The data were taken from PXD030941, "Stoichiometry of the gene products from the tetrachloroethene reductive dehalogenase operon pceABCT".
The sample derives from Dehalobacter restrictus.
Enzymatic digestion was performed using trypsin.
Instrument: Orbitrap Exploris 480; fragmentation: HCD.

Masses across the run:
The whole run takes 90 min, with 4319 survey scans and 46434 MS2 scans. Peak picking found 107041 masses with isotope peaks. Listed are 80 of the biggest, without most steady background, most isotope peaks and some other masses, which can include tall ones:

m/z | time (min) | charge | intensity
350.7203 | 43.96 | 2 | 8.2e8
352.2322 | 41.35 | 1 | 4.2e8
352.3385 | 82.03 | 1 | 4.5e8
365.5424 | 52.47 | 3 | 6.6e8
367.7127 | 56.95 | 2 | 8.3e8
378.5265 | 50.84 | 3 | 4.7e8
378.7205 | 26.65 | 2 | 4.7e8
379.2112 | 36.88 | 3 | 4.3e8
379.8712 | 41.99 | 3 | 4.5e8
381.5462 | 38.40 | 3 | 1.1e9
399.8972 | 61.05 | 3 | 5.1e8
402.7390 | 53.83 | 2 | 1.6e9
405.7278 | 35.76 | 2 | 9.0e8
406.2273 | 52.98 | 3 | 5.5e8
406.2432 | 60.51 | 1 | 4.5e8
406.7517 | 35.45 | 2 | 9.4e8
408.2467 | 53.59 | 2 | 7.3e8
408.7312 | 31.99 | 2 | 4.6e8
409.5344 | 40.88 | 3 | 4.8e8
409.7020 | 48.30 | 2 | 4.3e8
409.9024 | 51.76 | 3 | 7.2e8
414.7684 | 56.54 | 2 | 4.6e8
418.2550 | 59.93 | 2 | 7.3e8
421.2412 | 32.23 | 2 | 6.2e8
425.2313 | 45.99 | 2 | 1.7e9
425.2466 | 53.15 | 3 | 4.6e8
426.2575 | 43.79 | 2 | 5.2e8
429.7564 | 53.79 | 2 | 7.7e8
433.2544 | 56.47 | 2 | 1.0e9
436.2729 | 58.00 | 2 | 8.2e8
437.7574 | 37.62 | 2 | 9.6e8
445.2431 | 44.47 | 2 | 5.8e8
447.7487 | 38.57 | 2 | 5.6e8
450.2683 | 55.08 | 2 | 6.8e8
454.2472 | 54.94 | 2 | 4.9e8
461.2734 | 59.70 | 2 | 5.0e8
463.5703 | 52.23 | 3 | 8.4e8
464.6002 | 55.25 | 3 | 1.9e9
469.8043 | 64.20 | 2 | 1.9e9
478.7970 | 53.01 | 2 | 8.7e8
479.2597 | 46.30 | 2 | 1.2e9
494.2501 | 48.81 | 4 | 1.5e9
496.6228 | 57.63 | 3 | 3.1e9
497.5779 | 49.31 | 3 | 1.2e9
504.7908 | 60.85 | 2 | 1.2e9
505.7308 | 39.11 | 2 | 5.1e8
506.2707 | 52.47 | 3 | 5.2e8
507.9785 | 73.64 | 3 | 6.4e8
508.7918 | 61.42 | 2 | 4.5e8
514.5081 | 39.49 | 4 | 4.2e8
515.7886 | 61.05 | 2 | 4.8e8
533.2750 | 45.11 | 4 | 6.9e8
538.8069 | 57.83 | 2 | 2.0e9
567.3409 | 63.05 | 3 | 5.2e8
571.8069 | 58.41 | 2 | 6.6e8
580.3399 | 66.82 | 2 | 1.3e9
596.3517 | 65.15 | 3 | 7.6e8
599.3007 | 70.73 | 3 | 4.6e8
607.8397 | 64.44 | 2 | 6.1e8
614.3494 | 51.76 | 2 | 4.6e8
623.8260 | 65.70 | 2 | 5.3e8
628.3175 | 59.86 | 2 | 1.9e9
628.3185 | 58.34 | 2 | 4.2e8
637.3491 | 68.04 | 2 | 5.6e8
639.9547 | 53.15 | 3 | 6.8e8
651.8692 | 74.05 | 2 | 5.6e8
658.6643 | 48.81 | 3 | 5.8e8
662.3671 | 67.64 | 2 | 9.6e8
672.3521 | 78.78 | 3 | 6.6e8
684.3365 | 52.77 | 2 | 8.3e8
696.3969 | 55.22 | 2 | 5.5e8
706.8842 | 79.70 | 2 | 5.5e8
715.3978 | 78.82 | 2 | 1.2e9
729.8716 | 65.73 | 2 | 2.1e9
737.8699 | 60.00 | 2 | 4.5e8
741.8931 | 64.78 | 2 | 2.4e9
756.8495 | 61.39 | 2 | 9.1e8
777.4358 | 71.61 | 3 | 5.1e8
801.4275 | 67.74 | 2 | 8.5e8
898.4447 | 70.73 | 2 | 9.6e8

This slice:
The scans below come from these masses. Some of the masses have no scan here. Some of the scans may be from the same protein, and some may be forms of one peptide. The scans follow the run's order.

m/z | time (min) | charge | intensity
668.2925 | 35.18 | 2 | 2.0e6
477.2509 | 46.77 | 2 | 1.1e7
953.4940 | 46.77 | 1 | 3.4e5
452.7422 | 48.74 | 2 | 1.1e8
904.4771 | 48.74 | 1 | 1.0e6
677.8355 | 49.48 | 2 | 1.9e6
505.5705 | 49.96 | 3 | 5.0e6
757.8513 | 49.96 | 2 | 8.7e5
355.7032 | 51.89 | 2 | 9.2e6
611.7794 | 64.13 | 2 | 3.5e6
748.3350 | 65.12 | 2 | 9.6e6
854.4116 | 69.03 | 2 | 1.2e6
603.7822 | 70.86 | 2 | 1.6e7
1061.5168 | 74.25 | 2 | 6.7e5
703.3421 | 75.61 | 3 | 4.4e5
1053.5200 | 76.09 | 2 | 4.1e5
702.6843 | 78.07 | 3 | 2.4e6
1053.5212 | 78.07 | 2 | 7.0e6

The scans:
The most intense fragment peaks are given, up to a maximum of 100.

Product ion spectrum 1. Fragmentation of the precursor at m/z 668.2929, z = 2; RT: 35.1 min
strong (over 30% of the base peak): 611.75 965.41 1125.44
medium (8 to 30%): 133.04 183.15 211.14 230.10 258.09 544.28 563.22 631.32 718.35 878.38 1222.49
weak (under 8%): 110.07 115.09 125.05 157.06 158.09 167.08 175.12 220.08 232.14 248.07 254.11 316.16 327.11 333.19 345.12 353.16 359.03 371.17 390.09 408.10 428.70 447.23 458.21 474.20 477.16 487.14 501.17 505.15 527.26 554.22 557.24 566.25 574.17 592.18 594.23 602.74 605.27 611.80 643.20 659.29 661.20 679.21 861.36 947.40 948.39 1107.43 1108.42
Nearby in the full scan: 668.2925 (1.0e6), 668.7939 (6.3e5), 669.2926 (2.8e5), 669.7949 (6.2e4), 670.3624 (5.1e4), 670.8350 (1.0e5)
Identified fragments: imm. C(cam) at 133.04 | y1-17 at 158.09 | y1 at 175.12 | a2 at 183.15 | b2 at 211.14 | int C(cam)S-28 at 220.08 | int PC(cam)-28 at 230.10 | y2 at 232.14 | int C(cam)S at 248.07 | int PC(cam) at 258.09 | y6^2 at 316.16 | int PC(cam)S-18 at 327.11 | y3 at 333.19 | int PC(cam)S at 345.12 | b3-18 at 353.16 | b3 at 371.17 | int C(cam)SC(cam)-18 at 390.09 | int C(cam)SC(cam) at 408.10 | y4 at 447.23 | b4 at 458.21 | y9-18^2 at 474.20 | int PC(cam)SC(cam) at 505.15 | y5-17 at 527.26 | y5 at 544.28 | y10-18^2 at 554.22 | y10^2 at 563.22 | int PC(cam)SC(cam)S at 592.18 | y11-18^2 at 602.74 | y11^2 at 611.75 | y6 at 631.32 | parent-18^2 at 659.29 | int PC(cam)SC(cam)SS at 679.21 | y7 at 718.35 | y8-17 at 861.36 | y8 at 878.38 | y9-18 at 947.40 | y9-17 at 948.39 | y9 at 965.41 | y10-18 at 1107.43 | y10-17 at 1108.42 | y10 at 1125.44 | y11 at 1222.49
Peptide call: IPC(cam)SC(cam)SSPNTGR (confidence 99%)
Protein: 2-hydroxyacyl-CoA dehydratase (GQ588_12615, A0A857DJ96)

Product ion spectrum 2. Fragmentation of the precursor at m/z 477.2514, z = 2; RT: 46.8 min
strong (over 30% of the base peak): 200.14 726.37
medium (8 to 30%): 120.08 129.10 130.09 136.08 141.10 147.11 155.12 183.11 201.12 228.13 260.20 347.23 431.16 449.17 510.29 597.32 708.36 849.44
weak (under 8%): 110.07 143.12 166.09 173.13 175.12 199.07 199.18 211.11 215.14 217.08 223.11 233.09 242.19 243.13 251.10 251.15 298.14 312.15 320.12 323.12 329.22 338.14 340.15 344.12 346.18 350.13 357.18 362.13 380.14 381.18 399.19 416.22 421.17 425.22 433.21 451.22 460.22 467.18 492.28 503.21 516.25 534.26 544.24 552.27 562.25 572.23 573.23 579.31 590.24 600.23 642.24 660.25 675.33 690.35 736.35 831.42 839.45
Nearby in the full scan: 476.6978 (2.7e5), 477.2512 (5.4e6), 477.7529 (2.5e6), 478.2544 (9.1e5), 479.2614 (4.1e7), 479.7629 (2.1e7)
Identified fragments: y1-18 at 129.10 | y1-17 at 130.09 | imm. Y at 136.08 | y1 at 147.11 | int SI-28 at 173.13 | int SI-18 at 183.11 | int ES-18 at 199.07 | a2 at 200.14 | int SI at 201.12 | b2-17 at 211.11 | int IE-28 at 215.14 | int ES at 217.08 | int SY-28 at 223.11 | b2 at 228.13 | int SY-18 at 233.09 | y2-18 at 242.19 | int IE at 243.13 | int SY at 251.10 | y2 at 260.20 | int SYS-18 at 320.12 | y3-18 at 329.22 | int SYS at 338.14 | b3-17 at 340.15 | y3 at 347.23 | b3 at 357.18 | int ESY-18 at 362.13 | int ESY at 380.14 | int SYSI at 451.22 | int ESYS at 467.18 | y4-18 at 492.28 | y4 at 510.29 | y5-18 at 579.31 | b5-17 at 590.24 | y5 at 597.32 | y6-18 at 708.36 | y6 at 726.37 | y7 at 839.45
Peptide call: NIESYSIK (confidence 99%)
Protein: 2-hydroxyacyl-CoA dehydratase (GQ588_12615, A0A857DJ96)

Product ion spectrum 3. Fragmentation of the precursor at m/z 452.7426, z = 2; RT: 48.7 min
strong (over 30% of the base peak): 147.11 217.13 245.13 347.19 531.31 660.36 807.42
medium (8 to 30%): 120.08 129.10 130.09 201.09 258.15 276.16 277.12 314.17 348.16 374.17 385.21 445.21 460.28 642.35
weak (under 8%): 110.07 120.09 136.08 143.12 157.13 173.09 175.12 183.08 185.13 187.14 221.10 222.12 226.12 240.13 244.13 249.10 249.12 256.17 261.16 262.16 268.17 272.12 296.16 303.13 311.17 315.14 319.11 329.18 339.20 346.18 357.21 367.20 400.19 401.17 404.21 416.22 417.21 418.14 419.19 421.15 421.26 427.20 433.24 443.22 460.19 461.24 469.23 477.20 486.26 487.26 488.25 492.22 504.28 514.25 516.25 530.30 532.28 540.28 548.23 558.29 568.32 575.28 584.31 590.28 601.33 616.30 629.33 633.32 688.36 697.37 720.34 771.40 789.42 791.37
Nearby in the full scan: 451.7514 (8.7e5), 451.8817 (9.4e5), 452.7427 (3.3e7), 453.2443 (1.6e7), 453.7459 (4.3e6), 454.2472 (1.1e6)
Identified fragments: imm. F at 120.08 | y1-18 at 129.10 | y1-17 at 130.09 | y1 at 147.11 | int AL-28 at 157.13 | int EA-28 at 173.09 | int EA-18 at 183.08 | int AL at 185.13 | int EA at 201.09 | a2 at 217.13 | b2 at 245.13 | int FE-28 at 249.12 | int ALA at 256.17 | y2-18 at 258.15 | y2 at 276.16 | int FE at 277.12 | int EAL-18 at 296.16 | int EAL at 314.17 | y3-18 at 329.18 | a3 at 346.18 | y3 at 347.19 | int FEA at 348.16 | b3 at 374.17 | int EALA at 385.21 | y7^2 at 404.21 | a4 at 417.21 | b4-18 at 427.20 | b4 at 445.21 | y4 at 460.28 | int FEAL at 461.24 | a5 at 530.30 | y5 at 531.31 | b5-18 at 540.28 | b5 at 558.29 | a6 at 601.33 | b6 at 629.33 | y6-18 at 642.35 | y6 at 660.36 | y7-18 at 789.42 | y7 at 807.42
Peptide call: PFEALAEK (confidence 99%)
Protein: 2-hydroxyacyl-CoA dehydratase (GQ588_12615, A0A857DJ96)

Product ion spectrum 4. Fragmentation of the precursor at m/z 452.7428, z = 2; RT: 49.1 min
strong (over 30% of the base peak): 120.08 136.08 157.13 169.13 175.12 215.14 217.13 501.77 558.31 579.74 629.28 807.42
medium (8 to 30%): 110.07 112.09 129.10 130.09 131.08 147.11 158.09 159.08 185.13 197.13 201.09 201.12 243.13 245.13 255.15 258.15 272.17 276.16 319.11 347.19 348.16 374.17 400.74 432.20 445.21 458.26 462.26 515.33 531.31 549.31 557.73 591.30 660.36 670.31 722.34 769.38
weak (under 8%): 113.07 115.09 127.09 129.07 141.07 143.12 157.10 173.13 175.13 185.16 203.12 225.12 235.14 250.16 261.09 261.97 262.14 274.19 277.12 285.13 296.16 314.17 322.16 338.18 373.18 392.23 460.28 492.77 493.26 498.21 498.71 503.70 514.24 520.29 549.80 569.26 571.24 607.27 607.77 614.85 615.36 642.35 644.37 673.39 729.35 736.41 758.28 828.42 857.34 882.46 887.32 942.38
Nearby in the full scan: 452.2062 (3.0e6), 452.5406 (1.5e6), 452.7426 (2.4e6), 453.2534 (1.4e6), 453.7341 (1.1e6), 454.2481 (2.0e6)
Same precursor as scan 3 and at about the same time. Recurring here: that scan's b4, y1, y2, y3, y4, y5, y6 and y7.
Identified fragments: imm. F at 120.08 | y1-18 at 129.10 | y1-17 at 130.09 | y1 at 147.11 | a2 at 217.13 | b2 at 245.13 | y2-18 at 258.15 | y2 at 276.16 | int EAL-18 at 296.16 | int EAL at 314.17 | y3 at 347.19 | int FEA at 348.16 | b3 at 374.17 | b4 at 445.21 | y4 at 460.28 | y5 at 531.31 | y6-18 at 642.35 | y6 at 660.36 | y7 at 807.42
Peptide call: PFEALAEK (confidence 99%)
Protein: 2-hydroxyacyl-CoA dehydratase (GQ588_12615, A0A857DJ96)

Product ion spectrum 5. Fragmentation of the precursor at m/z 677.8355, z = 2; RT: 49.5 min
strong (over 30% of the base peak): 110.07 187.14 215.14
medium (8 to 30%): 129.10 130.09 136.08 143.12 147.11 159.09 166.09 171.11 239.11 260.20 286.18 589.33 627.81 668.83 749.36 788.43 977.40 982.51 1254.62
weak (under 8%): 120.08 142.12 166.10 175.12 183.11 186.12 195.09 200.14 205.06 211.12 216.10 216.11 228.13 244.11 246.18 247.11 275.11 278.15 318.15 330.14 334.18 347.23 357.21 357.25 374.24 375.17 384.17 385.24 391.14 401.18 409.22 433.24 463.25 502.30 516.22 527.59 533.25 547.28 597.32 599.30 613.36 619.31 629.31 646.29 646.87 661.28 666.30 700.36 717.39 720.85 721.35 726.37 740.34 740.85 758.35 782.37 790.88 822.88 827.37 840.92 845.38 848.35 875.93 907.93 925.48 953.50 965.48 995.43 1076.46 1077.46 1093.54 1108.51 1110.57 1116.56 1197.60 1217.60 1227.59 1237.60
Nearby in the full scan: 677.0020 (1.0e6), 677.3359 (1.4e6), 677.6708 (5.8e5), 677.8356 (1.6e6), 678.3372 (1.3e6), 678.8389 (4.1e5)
Against scan 2, the neutral mass is about 401.17 Da heavier. Recurring here: scan 2's y1, y2, y3, y5 and y6. Shifted by that mass: scan 2's b2 to 629.31 (b5 here), b3 to 758.35 (b6 here).
Identified fragments: imm. H at 110.07 | y1-18 at 129.10 | y1-17 at 130.09 | imm. Y at 136.08 | y1 at 147.11 | a2 at 211.12 | b2 at 239.11 | y2 at 260.20 | y3 at 347.23 | b3-18 at 384.17 | b4 at 516.22 | y5 at 597.32 | b5 at 629.31 | parent-18^2 at 668.83 | y6 at 726.37 | b6-18 at 740.34 | b6 at 758.35 | b7-18 at 827.37 | b7 at 845.38 | y8 at 953.50 | b9-18 at 1077.46 | y9 at 1116.56 | y10 at 1217.60
Peptide call: HTYNIESYSIK (confidence 99%)
Protein: 2-hydroxyacyl-CoA dehydratase (GQ588_12615, A0A857DJ96)

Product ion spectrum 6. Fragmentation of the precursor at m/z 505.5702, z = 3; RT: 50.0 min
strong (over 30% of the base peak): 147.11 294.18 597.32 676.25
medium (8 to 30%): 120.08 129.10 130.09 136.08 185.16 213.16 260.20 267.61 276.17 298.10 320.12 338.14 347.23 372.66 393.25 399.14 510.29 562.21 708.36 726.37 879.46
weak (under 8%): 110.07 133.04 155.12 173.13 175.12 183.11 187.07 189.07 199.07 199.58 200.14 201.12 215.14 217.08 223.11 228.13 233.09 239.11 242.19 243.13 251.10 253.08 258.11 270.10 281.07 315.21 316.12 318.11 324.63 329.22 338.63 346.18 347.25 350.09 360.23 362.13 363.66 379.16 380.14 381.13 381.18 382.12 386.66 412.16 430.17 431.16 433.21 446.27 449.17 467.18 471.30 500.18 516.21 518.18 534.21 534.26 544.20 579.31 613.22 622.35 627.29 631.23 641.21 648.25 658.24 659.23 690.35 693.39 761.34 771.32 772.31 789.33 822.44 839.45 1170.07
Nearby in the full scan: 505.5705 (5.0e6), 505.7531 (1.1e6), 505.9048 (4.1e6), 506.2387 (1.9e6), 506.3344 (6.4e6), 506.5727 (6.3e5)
Against scan 5, the neutral mass is about 160.03 Da heavier. Recurring here: scan 5's y1, y2, y3, y5 and y6. Moved by the same mass: that scan's b2 to 399.14 (b3 here), b4 to 676.25 (b5 here), b5 to 789.33 (b6 here).
Identified fragments: imm. H at 110.07 | y1-18 at 129.10 | y1-17 at 130.09 | a1 at 133.04 | imm. Y at 136.08 | y1 at 147.11 | int SI-28 at 173.13 | int SI-18 at 183.11 | int ES-18 at 199.07 | int NI-28 at 200.14 | int SI at 201.12 | int IE-28 at 215.14 | int ES at 217.08 | int SY-28 at 223.11 | int NI at 228.13 | int SY-18 at 233.09 | int HT at 239.11 | y2-18 at 242.19 | int IE at 243.13 | int SY at 251.10 | y2 at 260.20 | a2 at 270.10 | b2 at 298.10 | int SYS-18 at 320.12 | y3-18 at 329.22 | int SYS at 338.14 | b5^2 at 338.63 | y3 at 347.23 | int ESY-18 at 362.13 | int TYN at 379.16 | int ESY at 380.14 | b3-18 at 381.13 | b6-17^2 at 386.66 | b3 at 399.14 | int ESYS at 467.18 | y4 at 510.29 | a4 at 534.21 | b4-18 at 544.20 | b4 at 562.21 | y5-18 at 579.31 | y5 at 597.32 | a5 at 648.25 | b5-18 at 658.24 | b5 at 676.25 | y6-18 at 708.36 | y6 at 726.37 | a6 at 761.34 | b6-18 at 771.32 | b6-17 at 772.31 | b6 at 789.33 | y7 at 839.45
Peptide call: C(cam)HTYNIESYSIK (confidence 99%)
Protein: 2-hydroxyacyl-CoA dehydratase (GQ588_12615, A0A857DJ96)

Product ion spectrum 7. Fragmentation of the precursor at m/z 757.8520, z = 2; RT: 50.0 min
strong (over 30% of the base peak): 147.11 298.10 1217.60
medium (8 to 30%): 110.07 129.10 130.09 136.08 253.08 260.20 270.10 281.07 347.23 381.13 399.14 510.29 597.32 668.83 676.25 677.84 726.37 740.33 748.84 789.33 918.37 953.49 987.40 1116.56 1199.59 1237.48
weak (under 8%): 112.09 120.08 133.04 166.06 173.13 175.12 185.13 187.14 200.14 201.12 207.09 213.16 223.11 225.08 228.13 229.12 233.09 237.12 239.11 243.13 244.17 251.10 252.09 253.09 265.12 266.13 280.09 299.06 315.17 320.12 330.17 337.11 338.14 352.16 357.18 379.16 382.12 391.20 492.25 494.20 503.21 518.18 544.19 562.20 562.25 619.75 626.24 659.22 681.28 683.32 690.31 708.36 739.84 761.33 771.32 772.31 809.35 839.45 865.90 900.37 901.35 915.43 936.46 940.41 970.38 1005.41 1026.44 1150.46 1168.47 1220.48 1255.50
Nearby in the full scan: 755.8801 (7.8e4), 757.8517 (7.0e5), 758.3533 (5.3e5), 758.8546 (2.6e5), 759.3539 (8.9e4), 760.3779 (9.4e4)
The same neutral mass as scan 6, at another charge and at about the same time. The peaks in common include that scan's b6, y1, y2, y3, y4, y5, y6 and y7.
Identified fragments: imm. H at 110.07 | y1-18 at 129.10 | y1-17 at 130.09 | a1 at 133.04 | imm. Y at 136.08 | y1 at 147.11 | int SI-28 at 173.13 | int NI-28 at 200.14 | int SI at 201.12 | int SY-28 at 223.11 | int NI at 228.13 | int SY-18 at 233.09 | int TY-28 at 237.12 | int HT at 239.11 | int IE at 243.13 | int SY at 251.10 | y2 at 260.20 | int TY at 265.12 | a2 at 270.10 | b2-18 at 280.09 | b2 at 298.10 | int SYS-18 at 320.12 | int IES at 330.17 | int SYS at 338.14 | y3 at 347.23 | int NIE at 357.18 | int TYN at 379.16 | b3-18 at 381.13 | int YNI at 391.20 | b3 at 399.14 | int TYNI at 492.25 | b8-18^2 at 494.20 | b8^2 at 503.21 | y4 at 510.29 | b4-18 at 544.19 | b4 at 562.20 | y5 at 597.32 | b5-17 at 659.22 | y11-18^2 at 668.83 | b5 at 676.25 | y11^2 at 677.84 | y6-18 at 708.36 | y6 at 726.37 | parent-18^2 at 748.84 | b6-18 at 771.32 | b6-17 at 772.31 | b6 at 789.33 | y7 at 839.45 | b7-18 at 900.37 | b7-17 at 901.35 | b7 at 918.37 | y8-17 at 936.46 | y8 at 953.49 | b8-18 at 987.40 | b8 at 1005.41 | y9 at 1116.56 | b9-18 at 1150.46 | b9 at 1168.47 | y10-18 at 1199.59 | y10 at 1217.60 | b10-18 at 1237.48 | b10 at 1255.50
Peptide call: C(cam)HTYNIESYSIK (confidence 99%)
Protein: 2-hydroxyacyl-CoA dehydratase (GQ588_12615, A0A857DJ96)

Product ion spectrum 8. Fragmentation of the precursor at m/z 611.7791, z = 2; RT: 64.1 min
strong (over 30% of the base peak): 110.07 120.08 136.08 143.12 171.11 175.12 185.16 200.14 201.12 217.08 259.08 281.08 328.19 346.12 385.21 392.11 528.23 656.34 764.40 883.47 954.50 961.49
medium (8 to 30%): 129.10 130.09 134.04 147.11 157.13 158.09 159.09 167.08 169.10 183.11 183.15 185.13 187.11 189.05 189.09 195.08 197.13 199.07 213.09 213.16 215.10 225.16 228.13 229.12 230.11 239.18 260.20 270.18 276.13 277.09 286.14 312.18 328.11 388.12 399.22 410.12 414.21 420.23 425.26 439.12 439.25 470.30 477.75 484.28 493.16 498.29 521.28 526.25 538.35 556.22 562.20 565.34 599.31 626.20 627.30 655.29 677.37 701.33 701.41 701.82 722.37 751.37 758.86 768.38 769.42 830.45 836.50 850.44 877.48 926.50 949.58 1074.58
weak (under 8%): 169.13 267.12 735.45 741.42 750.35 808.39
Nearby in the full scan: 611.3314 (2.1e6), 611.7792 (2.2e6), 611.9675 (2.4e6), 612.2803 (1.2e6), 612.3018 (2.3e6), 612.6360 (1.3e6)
Identified fragments: y1 at 134.04 | a2 at 143.12 | b2 at 171.11 | y2-64 at 217.08 | b3 at 270.18 | y2 at 281.08 | y3-64 at 346.12 | b4 at 385.21 | y3-18 at 392.11 | y3 at 410.12 | a5 at 470.30 | b5 at 498.29 | y5-64 at 562.20 | y5 at 626.20
Peptide call: GLVDLVSEEM(ox)D (confidence 99%)
Protein: 2-hydroxyacyl-CoA dehydratase (GQ588_12615, A0A857DJ96)

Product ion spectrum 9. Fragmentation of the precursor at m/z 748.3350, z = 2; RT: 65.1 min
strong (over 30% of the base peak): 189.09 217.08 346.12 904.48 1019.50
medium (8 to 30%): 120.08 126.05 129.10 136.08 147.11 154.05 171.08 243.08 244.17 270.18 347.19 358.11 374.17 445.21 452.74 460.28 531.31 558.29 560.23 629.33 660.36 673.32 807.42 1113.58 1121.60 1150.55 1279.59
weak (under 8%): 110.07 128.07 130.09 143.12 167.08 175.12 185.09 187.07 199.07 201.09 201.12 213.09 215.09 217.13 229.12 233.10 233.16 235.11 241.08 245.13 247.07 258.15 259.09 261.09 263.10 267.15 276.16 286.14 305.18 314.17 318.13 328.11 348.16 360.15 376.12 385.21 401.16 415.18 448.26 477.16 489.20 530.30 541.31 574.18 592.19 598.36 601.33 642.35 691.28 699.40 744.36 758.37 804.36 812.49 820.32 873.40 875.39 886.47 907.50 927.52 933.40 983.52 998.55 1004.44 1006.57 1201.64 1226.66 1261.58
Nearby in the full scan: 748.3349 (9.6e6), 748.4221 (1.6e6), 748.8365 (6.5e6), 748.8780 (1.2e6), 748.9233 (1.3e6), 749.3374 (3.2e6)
Relative to scan 4, the neutral mass is about 591.18 Da heavier. Shared peaks include scan 4's y1, y2, y3, y4, y5, y6 and y7.
Identified fragments: imm. F at 120.08 | y1-18 at 129.10 | y1-17 at 130.09 | y1 at 147.11 | int DP-28 at 185.09 | a2 at 189.09 | b2-18 at 199.07 | int EA at 201.09 | int DP at 213.09 | b2 at 217.08 | int PF-28 at 217.13 | int EM-28 at 233.10 | int EE-18 at 241.08 | int EM-18 at 243.08 | int PF at 245.13 | int MD at 247.07 | y2-18 at 258.15 | int EE at 259.09 | int EM at 261.09 | y2 at 276.16 | int EAL at 314.17 | a3 at 318.13 | b3-18 at 328.11 | b3 at 346.12 | y3 at 347.19 | int FEA at 348.16 | int EMD-18 at 358.11 | int DPF at 360.15 | int PFE at 374.17 | int EMD at 376.12 | int EALA at 385.21 | int PFEA at 445.21 | y8^2 at 452.74 | y4 at 460.28 | b4 at 477.16 | int DPFE at 489.20 | y5 at 531.31 | int PFEAL at 558.29 | b5-18 at 574.18 | b5 at 592.19 | int PFEALA at 629.33 | y6-18 at 642.35 | y6 at 660.36 | y7 at 807.42 | y8-18 at 886.47 | y8 at 904.48 | y9 at 1019.50 | y10 at 1150.55 | y11-18 at 1261.58 | y11 at 1279.59
Peptide call: SEEMDPFEALAEK (confidence 99%)
Protein: 2-hydroxyacyl-CoA dehydratase (GQ588_12615, A0A857DJ96)

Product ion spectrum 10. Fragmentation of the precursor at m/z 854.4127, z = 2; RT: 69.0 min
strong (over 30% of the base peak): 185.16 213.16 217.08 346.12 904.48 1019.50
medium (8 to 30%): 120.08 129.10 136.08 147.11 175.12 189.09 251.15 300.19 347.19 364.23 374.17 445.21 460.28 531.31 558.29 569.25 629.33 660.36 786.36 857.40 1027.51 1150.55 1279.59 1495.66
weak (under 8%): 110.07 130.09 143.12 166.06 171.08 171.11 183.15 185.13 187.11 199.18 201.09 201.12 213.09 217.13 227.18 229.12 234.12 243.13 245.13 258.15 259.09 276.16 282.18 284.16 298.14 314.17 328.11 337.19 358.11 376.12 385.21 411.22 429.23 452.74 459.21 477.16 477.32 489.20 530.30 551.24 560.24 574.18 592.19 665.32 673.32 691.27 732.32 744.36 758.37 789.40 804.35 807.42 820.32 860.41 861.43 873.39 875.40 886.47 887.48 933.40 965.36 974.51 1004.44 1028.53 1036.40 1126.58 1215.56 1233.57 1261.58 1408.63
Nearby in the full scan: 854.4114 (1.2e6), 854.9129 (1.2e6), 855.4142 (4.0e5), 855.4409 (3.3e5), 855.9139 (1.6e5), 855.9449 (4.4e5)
Compared with scan 9, the neutral mass is about 212.16 Da heavier. Shared peaks include that scan's y5, y6, y7, y8, y8^2, y9, y10 and y11. Shifted by that mass: scan 9's b2 to 429.23 (b4 here), b5 to 804.35 (b7 here).
Identified fragments: imm. F at 120.08 | y1-18 at 129.10 | y1-17 at 130.09 | y1 at 147.11 | int AL at 185.13 | a2 at 185.16 | int VS at 187.11 | int SE-28 at 189.09 | int EA at 201.09 | int DP at 213.09 | b2 at 213.16 | int SE at 217.08 | int PF-28 at 217.13 | int PF at 245.13 | y2-18 at 258.15 | int EE at 259.09 | y2 at 276.16 | b3-18 at 282.18 | b3 at 300.19 | int EAL at 314.17 | int SEE-18 at 328.11 | int SEE at 346.12 | y3 at 347.19 | int EMD-18 at 358.11 | int PFE at 374.17 | int EMD at 376.12 | int EALA at 385.21 | b4-18 at 411.22 | b4 at 429.23 | int PFEA at 445.21 | y8^2 at 452.74 | y4 at 460.28 | int SEEM at 477.16 | int DPFE at 489.20 | y5 at 531.31 | int PFEAL at 558.29 | int PFEALA at 629.33 | y6 at 660.36 | b7 at 804.35 | y7 at 807.42 | y8-18 at 886.47 | y8 at 904.48 | y9 at 1019.50 | y10 at 1150.55 | y11-18 at 1261.58 | y11 at 1279.59 | y12 at 1408.63 | y13 at 1495.66
Peptide call: LVSEEMDPFEALAEK (confidence 99%)
Protein: 2-hydroxyacyl-CoA dehydratase (GQ588_12615, A0A857DJ96)

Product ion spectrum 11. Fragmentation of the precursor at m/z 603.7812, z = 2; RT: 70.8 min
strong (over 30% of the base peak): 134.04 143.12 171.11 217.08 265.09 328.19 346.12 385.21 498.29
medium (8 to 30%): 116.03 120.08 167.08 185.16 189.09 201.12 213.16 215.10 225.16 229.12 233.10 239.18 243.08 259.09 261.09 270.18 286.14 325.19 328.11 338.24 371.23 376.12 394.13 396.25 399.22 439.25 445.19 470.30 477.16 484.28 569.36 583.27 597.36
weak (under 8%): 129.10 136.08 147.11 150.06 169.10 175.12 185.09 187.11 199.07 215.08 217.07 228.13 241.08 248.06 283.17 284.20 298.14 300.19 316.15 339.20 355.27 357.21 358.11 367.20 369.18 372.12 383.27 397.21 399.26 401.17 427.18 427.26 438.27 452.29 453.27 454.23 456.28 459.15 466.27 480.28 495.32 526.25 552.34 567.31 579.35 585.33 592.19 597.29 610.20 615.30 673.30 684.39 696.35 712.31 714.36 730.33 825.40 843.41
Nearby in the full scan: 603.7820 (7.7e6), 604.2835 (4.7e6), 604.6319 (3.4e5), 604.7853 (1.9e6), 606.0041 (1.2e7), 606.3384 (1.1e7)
Relative to scan 8, this peptide measures about 16.00 Da lighter. The peaks in common include scan 8's b2, b3, b4, b5 and y1. Shifted by that mass: that scan's y2 to 265.09, y3 to 394.13, y5 to 610.20.
Identified fragments: y1-18 at 116.03 | y1 at 134.04 | a2 at 143.12 | b2 at 171.11 | y2 at 265.09 | b3 at 270.18 | int VSE-18 at 298.14 | int LVS at 300.19 | int VSE at 316.15 | int SEE-18 at 328.11 | int LVD at 328.19 | int SEE at 346.12 | a4 at 357.21 | b4-18 at 367.20 | y3-18 at 376.12 | b4 at 385.21 | y3 at 394.13 | int VDLV at 427.26 | int VSEE at 445.19 | a5 at 470.30 | int SEEM at 477.16 | b5-18 at 480.28 | b5 at 498.29 | a6 at 569.36 | b6-18 at 579.35 | y5-18 at 592.19 | b6 at 597.36 | y5 at 610.20 | b7 at 684.39
Peptide call: GLVDLVSEEMD (confidence 99%)
Protein: 2-hydroxyacyl-CoA dehydratase (GQ588_12615, A0A857DJ96)

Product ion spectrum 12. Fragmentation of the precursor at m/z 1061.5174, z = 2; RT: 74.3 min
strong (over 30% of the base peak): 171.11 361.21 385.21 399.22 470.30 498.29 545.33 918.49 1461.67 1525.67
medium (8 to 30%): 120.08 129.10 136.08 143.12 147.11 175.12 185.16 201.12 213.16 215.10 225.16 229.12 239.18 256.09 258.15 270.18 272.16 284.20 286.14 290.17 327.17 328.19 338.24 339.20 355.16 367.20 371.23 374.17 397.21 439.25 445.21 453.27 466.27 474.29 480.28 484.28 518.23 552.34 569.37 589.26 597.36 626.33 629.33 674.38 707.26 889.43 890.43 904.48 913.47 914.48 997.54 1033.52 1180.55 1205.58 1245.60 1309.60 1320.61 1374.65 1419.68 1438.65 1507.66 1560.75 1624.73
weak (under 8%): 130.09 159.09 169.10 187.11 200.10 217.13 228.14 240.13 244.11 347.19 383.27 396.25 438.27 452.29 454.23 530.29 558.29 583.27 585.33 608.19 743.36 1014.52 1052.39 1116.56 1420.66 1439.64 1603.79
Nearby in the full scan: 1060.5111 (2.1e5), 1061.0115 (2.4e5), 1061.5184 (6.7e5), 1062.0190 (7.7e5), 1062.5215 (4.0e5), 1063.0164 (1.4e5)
Compared with scan 8, the neutral mass is about 899.48 Da heavier. Recurring here: scan 8's b2, b3, b4 and b5. Moved by the same mass: scan 8's y1 to 1033.52 (y9 here), y2 to 1180.55 (y10 here), y3 to 1309.60 (y11 here), y5 to 1525.67 (y13 here).
Identified fragments: imm. F at 120.08 | y1-18 at 129.10 | y1-17 at 130.09 | a2 at 143.12 | y1 at 147.11 | int VS-18 at 169.10 | b2 at 171.11 | int LV-28 at 185.16 | int VS at 187.11 | int DL-28 at 201.12 | int LV at 213.16 | int VD at 215.10 | int DL at 229.12 | b3 at 270.18 | y2-18 at 272.16 | y2 at 290.17 | int LVD at 328.19 | y3 at 361.21 | b4-18 at 367.20 | int PFE at 374.17 | b4 at 385.21 | int ALAE(me) at 399.22 | int PFEA at 445.21 | a5 at 470.30 | y4 at 474.29 | b5-18 at 480.28 | b5 at 498.29 | y5 at 545.33 | int PFEAL at 558.29 | a6 at 569.37 | b6 at 597.36 | int PFEALA at 629.33 | y6 at 674.38 | y8 at 918.49 | y9 at 1033.52 | y10-64 at 1116.56 | y10 at 1180.55 | y11-64 at 1245.60 | y11 at 1309.60 | y12-64 at 1374.65 | y12 at 1438.65 | y13-64 at 1461.67 | y13-18 at 1507.66 | y13 at 1525.67 | y14-64 at 1560.75 | y14 at 1624.73
Peptide call: GLVDLVSEEM(ox)DPFEALAE(me)K (confidence 90%)
Protein: 2-hydroxyacyl-CoA dehydratase (GQ588_12615, A0A857DJ96)

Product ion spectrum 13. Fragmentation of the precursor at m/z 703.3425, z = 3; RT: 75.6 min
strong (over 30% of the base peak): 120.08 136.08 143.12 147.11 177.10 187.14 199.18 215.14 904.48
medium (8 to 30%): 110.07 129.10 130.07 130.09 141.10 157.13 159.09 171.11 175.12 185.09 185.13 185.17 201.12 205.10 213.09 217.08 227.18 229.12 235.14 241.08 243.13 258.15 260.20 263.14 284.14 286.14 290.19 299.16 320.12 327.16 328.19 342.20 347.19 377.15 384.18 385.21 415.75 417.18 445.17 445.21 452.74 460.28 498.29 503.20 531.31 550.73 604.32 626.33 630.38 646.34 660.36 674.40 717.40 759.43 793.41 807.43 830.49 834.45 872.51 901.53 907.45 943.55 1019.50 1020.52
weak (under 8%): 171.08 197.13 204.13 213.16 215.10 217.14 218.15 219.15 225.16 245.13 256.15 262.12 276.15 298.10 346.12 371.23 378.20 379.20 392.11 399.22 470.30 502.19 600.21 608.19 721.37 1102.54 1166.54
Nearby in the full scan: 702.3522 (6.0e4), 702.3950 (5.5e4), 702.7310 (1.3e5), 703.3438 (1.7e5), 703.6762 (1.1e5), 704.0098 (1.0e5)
Against scan 12, this peptide measures about 14.01 Da lighter. Shared peaks include that scan's b2, b4, b5 and y1. Shifted by that mass: that scan's y2 to 276.15, y3 to 347.19, y4 to 460.28, y5 to 531.31, y6 to 660.36.
Identified fragments: imm. F at 120.08 | y1-18 at 129.10 | y1-17 at 130.09 | a2 at 143.12 | y1 at 147.11 | b2 at 171.11 | y2-18 at 258.15 | y2 at 276.15 | int LVD at 328.19 | int SEE at 346.12 | y3 at 347.19 | b4 at 385.21 | int EM(ox)D at 392.11 | int PFEA at 445.21 | y8^2 at 452.74 | y4 at 460.28 | a5 at 470.30 | b5 at 498.29 | y5 at 531.31 | y6 at 660.36 | y7 at 807.43 | y8 at 904.48 | y9 at 1019.50 | y10-64 at 1102.54 | y10 at 1166.54
Peptide call: GLVDLVSEEM(ox)DPFEALAEK (confidence 99%)
Protein: 2-hydroxyacyl-CoA dehydratase (GQ588_12615, A0A857DJ96)
Looks chimeric with: IPAHQVAILAALNFADELAK (3+), giving y2 at 218.15 | y6 at 646.34 | b7 at 717.40 | y7 at 793.41 | b8 at 830.49 | y8 at 907.45

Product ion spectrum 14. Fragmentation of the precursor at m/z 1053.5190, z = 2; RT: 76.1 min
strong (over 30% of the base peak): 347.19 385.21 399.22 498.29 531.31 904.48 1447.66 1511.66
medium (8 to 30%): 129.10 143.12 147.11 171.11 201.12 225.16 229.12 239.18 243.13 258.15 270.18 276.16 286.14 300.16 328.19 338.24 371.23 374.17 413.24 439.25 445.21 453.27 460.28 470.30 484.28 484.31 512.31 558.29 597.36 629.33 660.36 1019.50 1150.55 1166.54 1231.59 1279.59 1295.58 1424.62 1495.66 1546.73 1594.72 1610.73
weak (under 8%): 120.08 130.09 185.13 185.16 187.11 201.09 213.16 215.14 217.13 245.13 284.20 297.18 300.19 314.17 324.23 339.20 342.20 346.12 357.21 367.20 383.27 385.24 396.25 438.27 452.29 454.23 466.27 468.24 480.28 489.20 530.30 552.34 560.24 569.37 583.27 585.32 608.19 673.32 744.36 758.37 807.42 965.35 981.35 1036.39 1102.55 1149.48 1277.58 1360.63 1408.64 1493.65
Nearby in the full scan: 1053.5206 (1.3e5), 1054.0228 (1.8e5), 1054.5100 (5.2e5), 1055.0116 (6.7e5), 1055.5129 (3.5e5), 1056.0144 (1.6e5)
Identified fragments: no assignments
Peptide call: no reliable match

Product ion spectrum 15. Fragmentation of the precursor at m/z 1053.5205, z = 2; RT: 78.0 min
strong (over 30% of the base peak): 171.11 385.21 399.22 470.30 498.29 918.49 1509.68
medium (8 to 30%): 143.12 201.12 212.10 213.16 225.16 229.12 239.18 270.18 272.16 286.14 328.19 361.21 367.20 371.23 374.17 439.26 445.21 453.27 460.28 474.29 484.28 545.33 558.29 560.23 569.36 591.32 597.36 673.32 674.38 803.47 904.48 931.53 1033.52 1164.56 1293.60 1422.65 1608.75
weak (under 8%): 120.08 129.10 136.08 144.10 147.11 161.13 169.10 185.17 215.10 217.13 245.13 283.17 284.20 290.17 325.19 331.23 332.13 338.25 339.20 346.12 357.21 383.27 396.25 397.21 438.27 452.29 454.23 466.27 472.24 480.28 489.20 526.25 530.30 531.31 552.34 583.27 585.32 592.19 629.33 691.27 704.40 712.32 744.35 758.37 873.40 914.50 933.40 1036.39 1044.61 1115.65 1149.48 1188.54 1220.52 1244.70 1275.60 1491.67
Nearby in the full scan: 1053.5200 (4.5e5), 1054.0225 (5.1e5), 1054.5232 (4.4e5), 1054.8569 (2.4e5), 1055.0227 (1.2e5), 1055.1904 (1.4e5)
Relative to scan 12, the neutral mass is about 15.99 Da lighter. The peaks in common include scan 12's y1, y2, y3, y4, y5, y6, y8 and y9. Moved by the same mass: that scan's y10 to 1164.56, y11 to 1293.60, y12 to 1422.65, y13 to 1509.68, y14 to 1608.75.
Identified fragments: imm. F at 120.08 | y1-18 at 129.10 | a2 at 143.12 | y1 at 147.11 | b2 at 171.11 | int LV-28 at 185.17 | int DL-28 at 201.12 | int LV at 213.16 | int VD at 215.10 | int PF-28 at 217.13 | int DL at 229.12 | int PF at 245.13 | b3 at 270.18 | y2-18 at 272.16 | y2 at 290.17 | int LVD at 328.19 | int SEE at 346.12 | a4 at 357.21 | y3 at 361.21 | b4-18 at 367.20 | int PFE at 374.17 | b4 at 385.21 | int ALAE(me) at 399.22 | int PFEA at 445.21 | a5 at 470.30 | y4 at 474.29 | b5-18 at 480.28 | int DPFE at 489.20 | b5 at 498.29 | y5 at 545.33 | int PFEAL at 558.29 | a6 at 569.36 | b6 at 597.36 | int PFEALA at 629.33 | y6 at 674.38 | y8 at 918.49 | y9 at 1033.52 | y10 at 1164.56 | b11 at 1188.54 | y11-18 at 1275.60 | y11 at 1293.60 | y12 at 1422.65 | y13-18 at 1491.67 | y13 at 1509.68 | y14 at 1608.75
Peptide call: GLVDLVSEEMDPFEALAE(me)K (confidence 75%); alternatively GLVDLVSEEMDPFEALAEK(me) (confidence 15%)
These differ only in where the modification sits.
Protein: 2-hydroxyacyl-CoA dehydratase (GQ588_12615, A0A857DJ96)

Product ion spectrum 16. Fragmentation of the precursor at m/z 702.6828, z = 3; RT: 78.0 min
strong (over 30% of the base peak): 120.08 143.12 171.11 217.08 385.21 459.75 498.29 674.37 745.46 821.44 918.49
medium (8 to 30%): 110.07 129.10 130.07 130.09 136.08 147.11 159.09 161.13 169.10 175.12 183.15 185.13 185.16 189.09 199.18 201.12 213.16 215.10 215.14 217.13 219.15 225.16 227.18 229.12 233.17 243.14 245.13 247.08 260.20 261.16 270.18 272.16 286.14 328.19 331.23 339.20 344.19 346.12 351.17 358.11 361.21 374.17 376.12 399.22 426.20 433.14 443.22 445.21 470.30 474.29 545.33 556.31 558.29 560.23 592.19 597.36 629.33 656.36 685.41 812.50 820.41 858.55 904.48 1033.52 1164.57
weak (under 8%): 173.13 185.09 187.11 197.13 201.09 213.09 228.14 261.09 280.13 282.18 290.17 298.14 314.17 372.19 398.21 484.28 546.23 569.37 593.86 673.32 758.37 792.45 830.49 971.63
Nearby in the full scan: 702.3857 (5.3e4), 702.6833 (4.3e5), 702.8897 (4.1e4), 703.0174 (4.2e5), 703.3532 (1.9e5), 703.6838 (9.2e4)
Relative to scan 12, the neutral mass is about 15.99 Da lighter. The peaks in common include scan 12's y1, y2, y3, y4, y5, y6, y8 and y9. Moved by the same mass: scan 12's y10 to 1164.57.
Identified fragments: imm. F at 120.08 | y1-18 at 129.10 | y1-17 at 130.09 | a2 at 143.12 | y1 at 147.11 | b2 at 171.11 | b3 at 270.18 | y2-18 at 272.16 | y2 at 290.17 | int EAL at 314.17 | int LVD at 328.19 | int SEE at 346.12 | int EMD-18 at 358.11 | y3 at 361.21 | int PFE at 374.17 | int EMD at 376.12 | b4 at 385.21 | int ALAE(me) at 399.22 | int PFEA at 445.21 | y8^2 at 459.75 | a5 at 470.30 | y4 at 474.29 | b5 at 498.29 | y5 at 545.33 | int PFEAL at 558.29 | a6 at 569.37 | b6 at 597.36 | int PFEALA at 629.33 | y6-18 at 656.36 | y6 at 674.37 | y7 at 821.44 | y8 at 918.49 | y9 at 1033.52 | y10 at 1164.57
Peptide call: GLVDLVSEEMDPFEALAE(me)K (confidence 90%)
Protein: 2-hydroxyacyl-CoA dehydratase (GQ588_12615, A0A857DJ96)

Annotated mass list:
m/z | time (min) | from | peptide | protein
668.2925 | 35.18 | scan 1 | IPC(cam)SC(cam)SSPNTGR | 2-hydroxyacyl-CoA dehydratase (A0A857DJ96)
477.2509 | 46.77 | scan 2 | NIESYSIK | 2-hydroxyacyl-CoA dehydratase (A0A857DJ96)
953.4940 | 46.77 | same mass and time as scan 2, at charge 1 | NIESYSIK | 2-hydroxyacyl-CoA dehydratase (A0A857DJ96)
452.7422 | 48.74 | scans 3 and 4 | PFEALAEK | 2-hydroxyacyl-CoA dehydratase (A0A857DJ96)
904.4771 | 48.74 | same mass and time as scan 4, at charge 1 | PFEALAEK | 2-hydroxyacyl-CoA dehydratase (A0A857DJ96)
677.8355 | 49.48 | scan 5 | HTYNIESYSIK | 2-hydroxyacyl-CoA dehydratase (A0A857DJ96)
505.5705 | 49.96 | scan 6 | C(cam)HTYNIESYSIK | 2-hydroxyacyl-CoA dehydratase (A0A857DJ96)
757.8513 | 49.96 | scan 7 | C(cam)HTYNIESYSIK | 2-hydroxyacyl-CoA dehydratase (A0A857DJ96)
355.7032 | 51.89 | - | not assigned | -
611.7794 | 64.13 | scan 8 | GLVDLVSEEM(ox)D | 2-hydroxyacyl-CoA dehydratase (A0A857DJ96)
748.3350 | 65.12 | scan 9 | SEEMDPFEALAEK | 2-hydroxyacyl-CoA dehydratase (A0A857DJ96)
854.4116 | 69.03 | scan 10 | LVSEEMDPFEALAEK | 2-hydroxyacyl-CoA dehydratase (A0A857DJ96)
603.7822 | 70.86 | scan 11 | GLVDLVSEEMD | 2-hydroxyacyl-CoA dehydratase (A0A857DJ96)
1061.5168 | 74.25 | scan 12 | GLVDLVSEEM(ox)DPFEALAE(me)K | 2-hydroxyacyl-CoA dehydratase (A0A857DJ96)
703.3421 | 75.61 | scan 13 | GLVDLVSEEM(ox)DPFEALAEK | 2-hydroxyacyl-CoA dehydratase (A0A857DJ96)
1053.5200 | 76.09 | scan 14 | not assigned | -
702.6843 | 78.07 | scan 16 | GLVDLVSEEMDPFEALAE(me)K | 2-hydroxyacyl-CoA dehydratase (A0A857DJ96)
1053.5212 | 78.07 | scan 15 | GLVDLVSEEMDPFEALAE(me)K (site uncertain) | 2-hydroxyacyl-CoA dehydratase (A0A857DJ96)

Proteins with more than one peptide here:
- Scans 1, 2, 3, 4, 5, 6, 7, 8, 9, 10, 11, 12, 13, 15 and 16: 9 peptides of 2-hydroxyacyl-CoA dehydratase (GQ588_12615, A0A857DJ96). These scans cover residues 275-293, 297-308 and 332-343 of its 380 residues.